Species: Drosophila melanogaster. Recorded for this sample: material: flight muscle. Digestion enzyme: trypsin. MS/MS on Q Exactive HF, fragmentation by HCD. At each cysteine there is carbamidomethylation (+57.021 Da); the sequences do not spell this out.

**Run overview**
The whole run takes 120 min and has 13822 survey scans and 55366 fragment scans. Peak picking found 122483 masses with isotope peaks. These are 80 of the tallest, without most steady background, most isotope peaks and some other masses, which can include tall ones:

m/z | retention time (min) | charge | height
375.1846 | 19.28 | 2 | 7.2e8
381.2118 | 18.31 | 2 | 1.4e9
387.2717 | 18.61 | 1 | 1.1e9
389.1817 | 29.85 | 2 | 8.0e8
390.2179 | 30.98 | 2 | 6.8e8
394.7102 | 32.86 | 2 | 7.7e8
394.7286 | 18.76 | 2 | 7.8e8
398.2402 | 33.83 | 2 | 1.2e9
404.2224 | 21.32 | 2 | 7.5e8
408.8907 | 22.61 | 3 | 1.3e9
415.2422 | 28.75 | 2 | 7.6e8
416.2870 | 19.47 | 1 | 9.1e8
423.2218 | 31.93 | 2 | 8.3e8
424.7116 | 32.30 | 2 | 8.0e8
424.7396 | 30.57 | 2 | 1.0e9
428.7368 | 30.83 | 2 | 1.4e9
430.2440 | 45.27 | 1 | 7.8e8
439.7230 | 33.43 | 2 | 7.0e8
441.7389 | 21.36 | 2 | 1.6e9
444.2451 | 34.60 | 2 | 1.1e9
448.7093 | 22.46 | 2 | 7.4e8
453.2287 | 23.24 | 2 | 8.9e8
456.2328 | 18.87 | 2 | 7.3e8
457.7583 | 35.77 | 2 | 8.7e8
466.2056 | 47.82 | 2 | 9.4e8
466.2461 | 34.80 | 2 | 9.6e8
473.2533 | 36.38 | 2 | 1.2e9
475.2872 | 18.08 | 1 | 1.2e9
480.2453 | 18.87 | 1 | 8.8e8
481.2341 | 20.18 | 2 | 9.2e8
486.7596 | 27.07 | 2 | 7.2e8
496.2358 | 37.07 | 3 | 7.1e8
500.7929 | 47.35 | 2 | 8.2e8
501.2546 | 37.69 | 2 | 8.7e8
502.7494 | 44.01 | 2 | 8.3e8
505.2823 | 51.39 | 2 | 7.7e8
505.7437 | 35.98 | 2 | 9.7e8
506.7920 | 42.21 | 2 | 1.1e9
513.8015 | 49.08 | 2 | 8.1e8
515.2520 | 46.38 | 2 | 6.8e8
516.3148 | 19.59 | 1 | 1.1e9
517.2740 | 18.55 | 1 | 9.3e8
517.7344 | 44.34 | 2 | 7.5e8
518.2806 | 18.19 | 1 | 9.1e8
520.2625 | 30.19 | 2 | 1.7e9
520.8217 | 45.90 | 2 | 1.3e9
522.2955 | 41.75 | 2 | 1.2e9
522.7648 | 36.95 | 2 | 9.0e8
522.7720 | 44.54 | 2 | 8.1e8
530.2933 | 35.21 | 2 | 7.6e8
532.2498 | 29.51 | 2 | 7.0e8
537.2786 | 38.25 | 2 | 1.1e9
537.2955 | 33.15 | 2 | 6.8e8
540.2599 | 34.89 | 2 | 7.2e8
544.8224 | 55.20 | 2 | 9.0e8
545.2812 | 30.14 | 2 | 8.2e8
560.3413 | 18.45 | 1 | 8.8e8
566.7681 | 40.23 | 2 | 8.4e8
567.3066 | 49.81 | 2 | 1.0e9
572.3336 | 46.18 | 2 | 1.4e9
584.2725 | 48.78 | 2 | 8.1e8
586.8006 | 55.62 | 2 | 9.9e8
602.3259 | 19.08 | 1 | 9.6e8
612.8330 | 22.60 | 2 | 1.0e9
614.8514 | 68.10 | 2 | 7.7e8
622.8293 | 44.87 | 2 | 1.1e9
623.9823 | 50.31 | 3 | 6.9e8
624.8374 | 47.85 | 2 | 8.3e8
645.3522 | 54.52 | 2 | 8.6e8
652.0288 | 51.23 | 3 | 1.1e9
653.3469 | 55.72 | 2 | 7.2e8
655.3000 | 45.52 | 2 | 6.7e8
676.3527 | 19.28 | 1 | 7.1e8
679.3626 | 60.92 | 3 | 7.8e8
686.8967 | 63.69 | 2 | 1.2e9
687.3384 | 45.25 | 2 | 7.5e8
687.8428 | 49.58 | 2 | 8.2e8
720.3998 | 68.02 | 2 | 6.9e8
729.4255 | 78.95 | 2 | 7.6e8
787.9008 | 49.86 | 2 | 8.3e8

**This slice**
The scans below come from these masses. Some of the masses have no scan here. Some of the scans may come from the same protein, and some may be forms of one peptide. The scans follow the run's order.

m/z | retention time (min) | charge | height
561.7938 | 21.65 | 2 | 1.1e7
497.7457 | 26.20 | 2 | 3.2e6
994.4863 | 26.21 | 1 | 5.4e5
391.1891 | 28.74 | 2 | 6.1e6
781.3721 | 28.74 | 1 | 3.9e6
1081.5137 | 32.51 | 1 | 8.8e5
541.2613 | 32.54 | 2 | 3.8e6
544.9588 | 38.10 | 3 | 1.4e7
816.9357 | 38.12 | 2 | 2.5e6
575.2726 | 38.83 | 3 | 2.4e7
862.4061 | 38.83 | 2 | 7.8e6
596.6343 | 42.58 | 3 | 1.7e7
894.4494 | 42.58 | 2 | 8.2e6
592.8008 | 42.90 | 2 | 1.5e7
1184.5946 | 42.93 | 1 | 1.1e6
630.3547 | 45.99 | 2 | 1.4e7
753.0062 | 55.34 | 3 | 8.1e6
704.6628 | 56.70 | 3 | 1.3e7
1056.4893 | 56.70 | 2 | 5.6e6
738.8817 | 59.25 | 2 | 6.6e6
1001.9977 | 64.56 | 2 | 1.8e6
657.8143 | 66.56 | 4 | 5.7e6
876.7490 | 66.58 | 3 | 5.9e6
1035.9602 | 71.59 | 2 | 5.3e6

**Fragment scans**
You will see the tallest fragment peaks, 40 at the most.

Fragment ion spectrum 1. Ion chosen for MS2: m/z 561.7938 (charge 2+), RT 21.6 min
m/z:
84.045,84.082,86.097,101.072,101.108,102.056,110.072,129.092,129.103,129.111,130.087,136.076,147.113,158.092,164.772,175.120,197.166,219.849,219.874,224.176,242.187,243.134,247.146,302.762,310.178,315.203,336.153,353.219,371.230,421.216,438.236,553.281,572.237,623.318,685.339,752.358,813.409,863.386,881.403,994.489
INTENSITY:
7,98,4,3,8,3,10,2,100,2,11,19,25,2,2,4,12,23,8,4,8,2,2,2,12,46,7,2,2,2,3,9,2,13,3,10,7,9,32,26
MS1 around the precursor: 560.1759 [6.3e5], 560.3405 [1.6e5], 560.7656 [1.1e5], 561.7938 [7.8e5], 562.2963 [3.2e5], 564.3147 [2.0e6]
Best hit: KLEEGQQYK
ID confidence: almost certain, 99%
Identified fragments: 84.045 = immonium E-H2O, 84.082 = immonium K-NH3, 86.097 = immonium L/I, 101.072 = immonium Q, 101.108 = a1, 102.056 = immonium E, 129.103 = y1-H2O, 130.087 = y1-NH3, 136.076 = immonium Y, 147.113 = y1, 224.176 = b2-H2O, 242.187 = b2, 310.178 = y2, 353.219 = b3-H2O, 371.230 = b3, 438.236 = y3, 553.281 = p-NH3++, 623.318 = y5, 752.358 = y6, 813.409 = b7, 863.386 = y7-H2O, 881.403 = y7, 994.489 = y8

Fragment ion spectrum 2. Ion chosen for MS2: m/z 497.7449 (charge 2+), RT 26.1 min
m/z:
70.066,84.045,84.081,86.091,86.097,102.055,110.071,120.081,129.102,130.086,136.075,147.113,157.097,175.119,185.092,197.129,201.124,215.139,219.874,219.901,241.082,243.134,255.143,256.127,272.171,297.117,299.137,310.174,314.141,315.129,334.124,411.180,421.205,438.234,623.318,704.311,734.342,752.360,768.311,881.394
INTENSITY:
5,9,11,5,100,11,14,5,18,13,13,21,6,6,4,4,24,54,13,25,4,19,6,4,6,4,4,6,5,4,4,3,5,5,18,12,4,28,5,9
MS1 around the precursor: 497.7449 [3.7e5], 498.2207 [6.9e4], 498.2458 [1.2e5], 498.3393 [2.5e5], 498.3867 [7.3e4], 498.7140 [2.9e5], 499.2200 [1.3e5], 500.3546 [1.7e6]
Against scan 1, this peptide measures about 128.10 Da lighter. The peaks in common include scan 1's y1, y2, y3, y5, y6 and y7. Shifted by that mass: that scan's b3 to 243.134 (b2 here).
Best hit: LEEGQQYK
ID confidence: almost certain, 99%
Identified fragments: 84.045 = immonium E-H2O, 84.081 = immonium K-NH3, 86.097 = immonium L/I, 102.055 = immonium E, 129.102 = y1-H2O, 130.086 = y1-NH3, 136.075 = immonium Y, 147.113 = y1, 215.139 = a2, 243.134 = b2, 297.117 = internal EGQ-H2O, 310.174 = y2, 315.129 = internal EGQ, 411.180 = b4-H2O, 421.205 = y3-NH3, 438.234 = y3, 623.318 = y5, 734.342 = y6-H2O, 752.360 = y6, 881.394 = y7

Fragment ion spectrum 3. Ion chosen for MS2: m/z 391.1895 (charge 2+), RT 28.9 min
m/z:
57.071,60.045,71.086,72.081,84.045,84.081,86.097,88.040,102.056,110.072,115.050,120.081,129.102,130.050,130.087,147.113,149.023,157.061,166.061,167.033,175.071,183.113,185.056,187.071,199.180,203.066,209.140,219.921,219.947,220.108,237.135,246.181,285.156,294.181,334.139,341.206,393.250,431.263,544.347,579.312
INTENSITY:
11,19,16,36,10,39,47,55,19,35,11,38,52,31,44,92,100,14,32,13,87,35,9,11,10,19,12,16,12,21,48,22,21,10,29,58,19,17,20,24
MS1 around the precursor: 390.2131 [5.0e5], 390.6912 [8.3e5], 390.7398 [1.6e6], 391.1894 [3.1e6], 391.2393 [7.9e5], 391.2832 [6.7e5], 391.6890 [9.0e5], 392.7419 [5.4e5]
Best hit: DSGEFVK
ID confidence: almost certain, 99%
Identified fragments: 60.045 = immonium S, 72.081 = immonium V, 84.045 = immonium E-H2O, 84.081 = immonium K-NH3, 88.040 = a1, 102.056 = immonium E, 120.081 = immonium F, 129.102 = y1-H2O, 130.087 = y1-NH3, 147.113 = y1, 175.071 = a2, 185.056 = b2-H2O, 203.066 = b2, 246.181 = y2, 334.139 = internal GEF, 393.250 = y3, 579.312 = y5

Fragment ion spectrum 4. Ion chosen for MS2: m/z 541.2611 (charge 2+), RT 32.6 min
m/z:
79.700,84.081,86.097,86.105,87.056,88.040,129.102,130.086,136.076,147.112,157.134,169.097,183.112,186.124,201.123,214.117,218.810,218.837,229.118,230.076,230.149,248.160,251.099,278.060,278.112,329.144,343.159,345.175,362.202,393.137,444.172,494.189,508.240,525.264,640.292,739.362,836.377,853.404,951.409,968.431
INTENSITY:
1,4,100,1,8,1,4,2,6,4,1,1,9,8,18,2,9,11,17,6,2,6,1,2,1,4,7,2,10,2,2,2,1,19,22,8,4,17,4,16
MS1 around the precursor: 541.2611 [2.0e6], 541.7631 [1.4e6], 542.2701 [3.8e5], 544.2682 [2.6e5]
Best hit: IDNVDYNTK
ID confidence: almost certain, 99%
Identified fragments: 84.081 = immonium K-NH3, 86.097 = immonium L/I, 87.056 = immonium N, 88.040 = immonium D, 129.102 = y1-H2O, 130.086 = y1-NH3, 136.076 = immonium Y, 147.112 = y1, 186.124 = internal NV-CO, 201.123 = a2, 214.117 = internal NV, 229.118 = b2, 230.076 = internal DN, 230.149 = y2-H2O, 248.160 = y2, 278.112 = internal YN, 329.144 = internal DNV, 343.159 = b3, 345.175 = y3-NH3, 362.202 = y3, 393.137 = internal DYN, 444.172 = internal DNVD, 494.189 = internal DYNT, 508.240 = y4-NH3, 525.264 = y4, 640.292 = y5, 739.362 = y6, 836.377 = y7-NH3, 853.404 = y7, 951.409 = y8-NH3, 968.431 = y8

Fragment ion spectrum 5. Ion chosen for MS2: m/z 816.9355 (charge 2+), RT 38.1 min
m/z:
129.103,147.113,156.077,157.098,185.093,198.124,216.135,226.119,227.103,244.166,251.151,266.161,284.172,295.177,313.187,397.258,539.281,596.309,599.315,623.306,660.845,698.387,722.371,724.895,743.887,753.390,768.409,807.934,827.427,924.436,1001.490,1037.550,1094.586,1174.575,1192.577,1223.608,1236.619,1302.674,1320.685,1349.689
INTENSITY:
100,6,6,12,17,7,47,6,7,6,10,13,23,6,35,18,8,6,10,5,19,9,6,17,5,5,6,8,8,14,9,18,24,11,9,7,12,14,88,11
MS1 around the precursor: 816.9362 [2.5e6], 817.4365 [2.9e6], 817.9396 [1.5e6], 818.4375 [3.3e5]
Best hit: PSKPEGPIEVSDIHK
ID confidence: about even, 50%
Other contenders: PSKPEGPLEVSDIHK - about even, 50%
Identified fragments for the leading candidate: 129.103 = y1-H2O, 147.113 = y1, 157.098 = a2, 185.093 = b2, 198.124 = internal SK-H2O, 216.135 = internal SK, 227.103 = internal PE, 251.151 = internal IH, 266.161 = y2-H2O, 284.172 = y2, 295.177 = b3-H2O, 313.187 = b3, 397.258 = y3, 539.281 = b5, 596.309 = b6, 599.315 = y5, 623.306 = internal PEGPIE, 660.845 = y12++, 698.387 = y6, 724.895 = y13++, 743.887 = b14++, 768.409 = y14++, 807.934 = p-H2O++, 827.427 = y7, 1037.550 = y9, 1094.586 = y10, 1223.608 = y11, 1236.619 = b12, 1302.674 = y12-H2O, 1320.685 = y12, 1349.689 = b13

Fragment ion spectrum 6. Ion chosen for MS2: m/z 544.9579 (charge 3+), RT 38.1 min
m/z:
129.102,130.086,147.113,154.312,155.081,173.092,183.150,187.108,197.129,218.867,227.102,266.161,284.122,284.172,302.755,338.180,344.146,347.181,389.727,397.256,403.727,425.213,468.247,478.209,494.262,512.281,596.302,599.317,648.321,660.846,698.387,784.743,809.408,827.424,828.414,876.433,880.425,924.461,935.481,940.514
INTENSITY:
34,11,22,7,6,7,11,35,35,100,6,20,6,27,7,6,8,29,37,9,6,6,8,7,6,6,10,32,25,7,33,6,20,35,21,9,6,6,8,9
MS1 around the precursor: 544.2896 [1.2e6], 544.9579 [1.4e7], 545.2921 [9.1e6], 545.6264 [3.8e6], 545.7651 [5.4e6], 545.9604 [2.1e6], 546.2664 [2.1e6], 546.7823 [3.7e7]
Best hit: PSKPEGPIEVSDIHK
ID confidence: about even, 50%
Other contenders: PSKPEGPLEVSDIHK - about even, 50%
Identified fragments for the leading candidate: 129.102 = y1-H2O, 130.086 = y1-NH3, 147.113 = y1, 155.081 = internal GP, 187.108 = internal VS, 227.102 = internal PE, 266.161 = y2-H2O, 284.122 = internal PEG, 284.172 = y2, 338.180 = b7-H2O++, 347.181 = b7++, 397.256 = y3, 403.727 = b8++, 468.247 = b9++, 494.262 = internal PEGPI, 512.281 = y4, 596.302 = b6, 599.317 = y5, 660.846 = y12++, 698.387 = y6, 809.408 = y7-H2O, 827.424 = y7, 935.481 = b9, 940.514 = y8

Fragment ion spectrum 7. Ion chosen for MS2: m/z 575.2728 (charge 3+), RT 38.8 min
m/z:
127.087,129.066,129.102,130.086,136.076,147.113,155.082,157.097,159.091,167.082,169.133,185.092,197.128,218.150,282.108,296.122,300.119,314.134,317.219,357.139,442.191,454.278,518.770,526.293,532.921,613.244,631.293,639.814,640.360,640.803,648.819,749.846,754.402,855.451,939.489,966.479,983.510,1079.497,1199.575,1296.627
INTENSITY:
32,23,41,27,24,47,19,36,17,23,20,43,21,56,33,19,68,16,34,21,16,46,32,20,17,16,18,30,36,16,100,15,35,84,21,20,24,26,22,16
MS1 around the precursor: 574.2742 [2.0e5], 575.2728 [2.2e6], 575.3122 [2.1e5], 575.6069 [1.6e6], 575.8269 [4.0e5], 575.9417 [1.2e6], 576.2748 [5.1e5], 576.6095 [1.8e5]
Best hit: AGPSDPSEQTNWHVAK
ID confidence: almost certain, 99%
Identified fragments: 127.087 = internal GP-CO, 129.066 = b2, 129.102 = y1-H2O, 130.086 = y1-NH3, 147.113 = y1, 155.082 = internal GP, 157.097 = internal PS-CO, 159.091 = immonium W, 167.082 = internal PS-H2O, 185.092 = internal PS, 218.150 = y2, 282.108 = internal PSD-H2O, 296.122 = internal PSE-H2O, 300.119 = internal PSD, 314.134 = internal PSE, 317.219 = y3, 357.139 = internal GPSD, 442.191 = internal PSEQ, 454.278 = y4, 613.244 = internal PSDPSE, 639.814 = y11-H2O++, 640.360 = y5, 648.819 = y11++, 749.846 = y13++, 754.402 = y6, 855.451 = y7, 966.479 = y8-NH3, 983.510 = y8, 1199.575 = y10, 1296.627 = y11

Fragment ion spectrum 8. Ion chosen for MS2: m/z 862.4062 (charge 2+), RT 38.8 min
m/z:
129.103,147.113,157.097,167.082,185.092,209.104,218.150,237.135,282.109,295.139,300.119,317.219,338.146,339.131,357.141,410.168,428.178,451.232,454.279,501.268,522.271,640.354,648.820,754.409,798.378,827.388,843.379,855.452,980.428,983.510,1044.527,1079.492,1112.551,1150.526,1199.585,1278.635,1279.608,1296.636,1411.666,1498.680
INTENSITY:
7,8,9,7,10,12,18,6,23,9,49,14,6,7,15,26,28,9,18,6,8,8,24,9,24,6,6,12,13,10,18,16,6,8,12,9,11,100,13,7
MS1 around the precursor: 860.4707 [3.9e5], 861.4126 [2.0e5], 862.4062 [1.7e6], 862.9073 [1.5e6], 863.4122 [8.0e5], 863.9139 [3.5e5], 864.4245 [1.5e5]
Same neutral mass as scan 7, at another charge and at about the same time. The peaks in common include that scan's y3, y4, y5, y7, y8, y10, y11 and y11++.
Best hit: AGPSDPSEQTNWHVAK
ID confidence: almost certain, 99%
Identified fragments: 129.103 = y1-H2O, 147.113 = y1, 157.097 = internal PS-CO, 167.082 = internal PS-H2O, 185.092 = internal PS, 218.150 = y2, 237.135 = internal HV, 282.109 = internal PSD-H2O, 295.139 = b4-H2O, 300.119 = internal PSD, 317.219 = y3, 357.141 = internal GPSD, 410.168 = b5-H2O, 428.178 = b5, 454.279 = y4, 640.354 = y5, 648.820 = y11++, 798.378 = y14++, 855.452 = y7, 983.510 = y8, 1112.551 = y9, 1199.585 = y10, 1278.635 = y11-H2O, 1279.608 = y11-NH3, 1296.636 = y11, 1411.666 = y12

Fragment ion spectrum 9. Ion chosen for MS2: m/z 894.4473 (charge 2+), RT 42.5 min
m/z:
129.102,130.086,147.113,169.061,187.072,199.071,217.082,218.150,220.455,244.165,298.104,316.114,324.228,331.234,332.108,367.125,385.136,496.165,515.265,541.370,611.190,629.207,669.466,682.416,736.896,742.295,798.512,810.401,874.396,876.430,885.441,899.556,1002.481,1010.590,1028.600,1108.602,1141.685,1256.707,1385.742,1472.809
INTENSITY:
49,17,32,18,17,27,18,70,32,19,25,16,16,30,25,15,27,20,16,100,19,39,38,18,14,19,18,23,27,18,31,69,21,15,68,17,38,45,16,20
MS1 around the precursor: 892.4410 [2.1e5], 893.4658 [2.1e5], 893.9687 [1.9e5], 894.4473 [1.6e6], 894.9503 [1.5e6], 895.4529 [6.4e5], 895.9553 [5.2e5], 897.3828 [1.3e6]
Best hit: EGESEDLETEKPIIAK
ID confidence: almost certain, 99%
Identified fragments: 129.102 = y1-H2O, 130.086 = y1-NH3, 147.113 = y1, 169.061 = b2-H2O, 187.072 = b2, 199.071 = internal ES-H2O, 217.082 = internal ES, 218.150 = y2, 298.104 = b3-H2O, 316.114 = b3, 324.228 = internal PII, 331.234 = y3, 332.108 = internal SED, 385.136 = b4-H2O, 541.370 = y5, 629.207 = b6-H2O, 669.466 = y6, 736.896 = y13++, 742.295 = b7-H2O, 798.512 = y7, 885.441 = p-H2O++, 899.556 = y8, 1010.590 = y9-H2O, 1028.600 = y9, 1141.685 = y10, 1256.707 = y11, 1385.742 = y12

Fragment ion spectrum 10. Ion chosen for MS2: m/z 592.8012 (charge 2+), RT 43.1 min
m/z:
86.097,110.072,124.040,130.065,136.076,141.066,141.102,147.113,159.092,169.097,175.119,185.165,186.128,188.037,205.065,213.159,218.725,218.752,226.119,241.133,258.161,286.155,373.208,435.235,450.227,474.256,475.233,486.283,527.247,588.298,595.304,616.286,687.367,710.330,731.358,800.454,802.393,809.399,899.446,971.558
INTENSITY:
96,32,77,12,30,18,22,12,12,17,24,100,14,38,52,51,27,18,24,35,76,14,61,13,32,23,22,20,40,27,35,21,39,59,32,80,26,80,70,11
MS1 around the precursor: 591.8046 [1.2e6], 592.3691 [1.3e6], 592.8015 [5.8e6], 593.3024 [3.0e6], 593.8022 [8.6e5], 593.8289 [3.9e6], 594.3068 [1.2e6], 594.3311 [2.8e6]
Best hit: WVPAGSVDPEK
ID confidence: almost certain, 99%
Identified fragments: 147.113 = y1, 159.092 = immonium W, 226.119 = internal PAG, 258.161 = a2, 286.155 = b2, 373.208 = y3, 450.227 = y9++, 527.247 = internal PAGSVD, 731.358 = y7, 802.393 = y8, 899.446 = y9

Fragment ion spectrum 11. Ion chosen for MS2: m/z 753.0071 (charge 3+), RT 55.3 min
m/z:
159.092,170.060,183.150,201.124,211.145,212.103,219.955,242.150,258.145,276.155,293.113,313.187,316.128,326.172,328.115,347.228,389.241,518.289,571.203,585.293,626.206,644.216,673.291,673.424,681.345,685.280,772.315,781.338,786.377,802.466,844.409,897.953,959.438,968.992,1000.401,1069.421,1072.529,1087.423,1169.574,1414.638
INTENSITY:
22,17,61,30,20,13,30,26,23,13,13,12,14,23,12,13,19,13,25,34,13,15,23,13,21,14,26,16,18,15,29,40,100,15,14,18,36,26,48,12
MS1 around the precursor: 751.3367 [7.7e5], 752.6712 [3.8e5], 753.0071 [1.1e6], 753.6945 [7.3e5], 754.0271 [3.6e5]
Best hit: WEKPDDDGGSPIDYYEIEK selected as M+1
ID confidence: almost certain, 99%
Identified fragments: 159.092 = immonium W, 183.150 = internal PI-CO, 211.145 = internal PI, 258.145 = y2-H2O, 276.155 = y2, 293.113 = internal YE, 316.128 = b2, 326.172 = internal PID, 328.115 = internal PDD, 389.241 = y3, 571.203 = internal DYYE, 585.293 = y9++, 681.345 = y5, 781.338 = internal PIDYYE, 844.409 = y6, 959.438 = y7, 1000.401 = b9, 1069.421 = b10-H2O, 1072.529 = y8, 1087.423 = b10, 1169.574 = y9

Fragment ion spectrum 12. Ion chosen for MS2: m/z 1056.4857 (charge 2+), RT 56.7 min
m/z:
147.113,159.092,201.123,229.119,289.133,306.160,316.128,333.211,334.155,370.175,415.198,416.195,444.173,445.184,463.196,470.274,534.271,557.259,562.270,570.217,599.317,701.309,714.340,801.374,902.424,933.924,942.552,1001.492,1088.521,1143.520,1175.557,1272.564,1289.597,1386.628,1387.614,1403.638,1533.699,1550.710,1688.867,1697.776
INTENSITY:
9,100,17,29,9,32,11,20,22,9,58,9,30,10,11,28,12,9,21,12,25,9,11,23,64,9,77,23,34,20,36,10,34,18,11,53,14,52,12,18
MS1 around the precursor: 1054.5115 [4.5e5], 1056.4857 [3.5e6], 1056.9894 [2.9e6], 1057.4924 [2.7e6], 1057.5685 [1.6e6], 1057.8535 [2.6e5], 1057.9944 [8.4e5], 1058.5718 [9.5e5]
Best hit: VEWFFNNSSVTSDEHSVK
ID confidence: almost certain, 99%
Identified fragments: 147.113 = y1, 159.092 = immonium W, 201.123 = a2, 229.119 = b2, 306.160 = internal WF-CO, 316.128 = internal EW, 333.211 = y3, 334.155 = internal WF, 415.198 = b3, 445.184 = internal EWF-H2O, 463.196 = internal EWF, 470.274 = y4, 534.271 = a4, 562.270 = b4, 599.317 = y5, 714.340 = y6, 801.374 = y7, 902.424 = y8, 933.924 = y16-NH3++, 1001.492 = y9, 1088.521 = y10, 1175.557 = y11, 1272.564 = y12-NH3, 1289.597 = y12, 1386.628 = y13-NH3, 1403.638 = y13, 1550.710 = y14, 1697.776 = y15

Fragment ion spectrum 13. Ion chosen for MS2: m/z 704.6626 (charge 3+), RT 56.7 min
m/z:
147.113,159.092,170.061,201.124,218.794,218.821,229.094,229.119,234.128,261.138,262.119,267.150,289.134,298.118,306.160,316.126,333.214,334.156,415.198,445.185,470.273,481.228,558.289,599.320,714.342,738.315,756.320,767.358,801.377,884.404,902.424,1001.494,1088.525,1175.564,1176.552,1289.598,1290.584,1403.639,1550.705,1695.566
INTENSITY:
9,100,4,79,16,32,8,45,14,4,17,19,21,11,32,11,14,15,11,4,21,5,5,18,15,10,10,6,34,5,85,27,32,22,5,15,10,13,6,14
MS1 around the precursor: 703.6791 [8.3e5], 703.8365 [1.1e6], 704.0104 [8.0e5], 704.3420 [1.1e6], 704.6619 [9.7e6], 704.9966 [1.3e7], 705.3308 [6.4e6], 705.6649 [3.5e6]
Same neutral mass as scan 12, in a different charge state and at about the same time. Recurring here: that scan's y7, y8, y9, y10, y11, y12, y13 and y14.
Best hit: VEWFFNNSSVTSDEHSVK
ID confidence: almost certain, 99%
Identified fragments: 147.113 = y1, 159.092 = immonium W, 201.124 = a2, 229.094 = internal NN, 229.119 = b2, 262.119 = internal FN, 306.160 = internal WF-CO, 316.126 = internal NNS, 333.214 = y3, 334.156 = internal WF, 415.198 = b3, 470.273 = y4, 481.228 = internal WFF, 599.320 = y5, 714.342 = y6, 801.377 = y7, 884.404 = y8-H2O, 902.424 = y8, 1001.494 = y9, 1088.525 = y10, 1175.564 = y11, 1289.598 = y12, 1403.639 = y13, 1550.705 = y14

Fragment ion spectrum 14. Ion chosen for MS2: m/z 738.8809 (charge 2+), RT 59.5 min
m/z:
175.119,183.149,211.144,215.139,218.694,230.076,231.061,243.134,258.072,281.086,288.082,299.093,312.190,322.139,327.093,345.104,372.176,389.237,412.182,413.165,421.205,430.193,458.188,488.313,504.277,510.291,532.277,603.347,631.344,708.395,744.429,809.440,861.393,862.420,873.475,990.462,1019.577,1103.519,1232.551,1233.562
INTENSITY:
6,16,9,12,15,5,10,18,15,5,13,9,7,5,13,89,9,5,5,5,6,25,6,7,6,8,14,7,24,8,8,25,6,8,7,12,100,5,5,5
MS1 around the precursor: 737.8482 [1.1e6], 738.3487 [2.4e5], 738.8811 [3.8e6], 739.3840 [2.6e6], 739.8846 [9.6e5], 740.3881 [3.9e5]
Best hit: DDGGIPITGYVIEK
ID confidence: almost certain, 99%
Identified fragments: 183.149 = internal IP-CO, 211.144 = internal IP, 215.139 = internal IT, 230.076 = internal DGG, 231.061 = b2, 243.134 = internal IE, 288.082 = b3, 312.190 = internal PIT, 322.139 = internal TGY, 327.093 = b4-H2O, 345.104 = b4, 389.237 = y3, 421.205 = internal TGYV, 430.193 = a5, 458.188 = b5, 510.291 = y9++, 532.277 = internal PITGY, 631.344 = internal PITGYV, 708.395 = y6, 809.440 = y7, 1019.577 = y9

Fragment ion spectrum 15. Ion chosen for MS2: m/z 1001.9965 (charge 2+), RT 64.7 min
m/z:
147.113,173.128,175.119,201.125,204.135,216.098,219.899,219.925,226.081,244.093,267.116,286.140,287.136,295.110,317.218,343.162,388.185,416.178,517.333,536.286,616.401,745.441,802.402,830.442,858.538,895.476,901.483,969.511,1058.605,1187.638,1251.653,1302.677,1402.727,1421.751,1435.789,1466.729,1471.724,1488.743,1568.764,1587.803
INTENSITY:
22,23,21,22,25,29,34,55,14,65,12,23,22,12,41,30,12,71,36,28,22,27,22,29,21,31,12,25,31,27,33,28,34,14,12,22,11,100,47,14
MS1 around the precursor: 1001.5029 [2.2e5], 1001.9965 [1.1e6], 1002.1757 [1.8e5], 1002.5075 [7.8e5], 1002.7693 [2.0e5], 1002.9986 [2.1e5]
Best hit: ATNEVGEDEAELEVTVLGK
ID confidence: almost certain, 99%
Identified fragments: 147.113 = y1, 173.128 = internal VT-CO, 201.125 = internal VT, 204.135 = y2, 216.098 = internal TN, 226.081 = internal NE-H2O, 244.093 = internal NE, 286.140 = internal EVG, 287.136 = b3, 317.218 = y3, 343.162 = internal NEV, 388.185 = a4, 416.178 = b4, 517.333 = y5, 616.401 = y6, 745.441 = y7, 858.538 = y8, 1058.605 = y10, 1187.638 = y11, 1302.677 = y12, 1471.724 = y14-NH3, 1488.743 = y14, 1587.803 = y15

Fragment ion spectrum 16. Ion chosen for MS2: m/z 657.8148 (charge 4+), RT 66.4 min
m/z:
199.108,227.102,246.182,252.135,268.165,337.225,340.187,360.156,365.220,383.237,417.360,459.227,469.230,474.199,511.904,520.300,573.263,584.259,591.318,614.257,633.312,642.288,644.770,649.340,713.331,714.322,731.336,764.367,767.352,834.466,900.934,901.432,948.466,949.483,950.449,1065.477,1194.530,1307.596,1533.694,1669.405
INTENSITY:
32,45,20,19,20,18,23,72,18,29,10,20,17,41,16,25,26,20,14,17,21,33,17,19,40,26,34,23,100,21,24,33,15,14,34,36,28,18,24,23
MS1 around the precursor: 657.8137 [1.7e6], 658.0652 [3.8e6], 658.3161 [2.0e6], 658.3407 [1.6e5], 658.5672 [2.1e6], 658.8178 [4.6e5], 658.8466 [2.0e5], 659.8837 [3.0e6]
Best hit: NPFDVSAPPGLPELEDWDEHHVK
ID confidence: almost certain, 99%
Identified fragments: 199.108 = internal PE-CO, 227.102 = internal PE, 246.182 = y2, 252.135 = internal PPG, 268.165 = internal PGL, 340.187 = internal LPE, 360.156 = internal PFD, 365.220 = internal PPGL, 383.237 = y3, 459.227 = internal PFDV, 469.230 = internal PELE, 474.199 = b4, 511.904 = y12+++, 520.300 = y4, 573.263 = b5, 584.259 = internal PELED, 591.318 = internal PPGLPE, 633.312 = y16+++, 642.288 = b6-H2O, 649.340 = y5, 713.331 = b7-H2O, 731.336 = b7, 764.367 = y6, 767.352 = y12++, 900.934 = y15++, 901.432 = y15++ isotope, 950.449 = y7, 1065.477 = y8, 1194.530 = y9, 1307.596 = y10, 1533.694 = y12

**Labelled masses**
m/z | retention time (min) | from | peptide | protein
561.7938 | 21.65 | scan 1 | KLEEGQQYK | Bent, isoform I (L0MN91)
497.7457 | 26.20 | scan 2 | LEEGQQYK | Bent, isoform I (L0MN91)
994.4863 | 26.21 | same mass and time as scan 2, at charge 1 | LEEGQQYK | Bent, isoform I (L0MN91)
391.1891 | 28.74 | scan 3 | DSGEFVK | Bent, isoform I (L0MN91)
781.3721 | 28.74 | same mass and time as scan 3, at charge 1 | DSGEFVK | Bent, isoform I (L0MN91)
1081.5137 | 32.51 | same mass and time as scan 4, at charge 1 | IDNVDYNTK | Bent, isoform I (L0MN91)
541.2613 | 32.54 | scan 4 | IDNVDYNTK | Bent, isoform I (L0MN91)
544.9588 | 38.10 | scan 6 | PSKPEGPIEVSDIHK (I or L uncertain) | Bent, isoform I (L0MN91)
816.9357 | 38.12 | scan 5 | PSKPEGPIEVSDIHK (I or L uncertain) | Bent, isoform I (L0MN91)
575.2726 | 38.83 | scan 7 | AGPSDPSEQTNWHVAK | Bent, isoform I (L0MN91)
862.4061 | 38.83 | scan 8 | AGPSDPSEQTNWHVAK | Bent, isoform I (L0MN91)
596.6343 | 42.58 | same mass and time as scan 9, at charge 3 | EGESEDLETEKPIIAK | Bent, isoform I (L0MN91)
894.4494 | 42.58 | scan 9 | EGESEDLETEKPIIAK | Bent, isoform I (L0MN91)
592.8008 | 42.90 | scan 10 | WVPAGSVDPEK | Bent, isoform I (L0MN91)
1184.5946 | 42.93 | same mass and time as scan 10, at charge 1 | WVPAGSVDPEK | Bent, isoform I (L0MN91)
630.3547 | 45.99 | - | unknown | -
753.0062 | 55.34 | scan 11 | WEKPDDDGGSPIDYYEIEK selected as M+1 | Bent, isoform I (L0MN91)
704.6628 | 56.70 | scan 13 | VEWFFNNSSVTSDEHSVK | Bent, isoform I (L0MN91)
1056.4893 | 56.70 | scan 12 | VEWFFNNSSVTSDEHSVK | Bent, isoform I (L0MN91)
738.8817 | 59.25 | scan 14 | DDGGIPITGYVIEK | Bent, isoform I (L0MN91)
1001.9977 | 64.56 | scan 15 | ATNEVGEDEAELEVTVLGK | Bent, isoform I (L0MN91)
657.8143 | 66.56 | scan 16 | NPFDVSAPPGLPELEDWDEHHVK | Bent, isoform I (L0MN91)
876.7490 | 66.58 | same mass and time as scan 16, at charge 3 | NPFDVSAPPGLPELEDWDEHHVK | Bent, isoform I (L0MN91)
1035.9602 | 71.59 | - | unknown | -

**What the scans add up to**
- Scans 1, 2, 3, 4, 5, 6, 7, 8, 9, 10, 11, 12, 13, 14, 15 and 16: 13 peptides of Bent, isoform I (bt, L0MN91). These scans cover residues 3229-3243, 3255-3268, 3276-3286, 3326-3348, 3373-3379, 3394-3402, 3411-3426, 3464-3490, 3508-3526, 3548-3566 and 3606-3621 of its 8866 residues.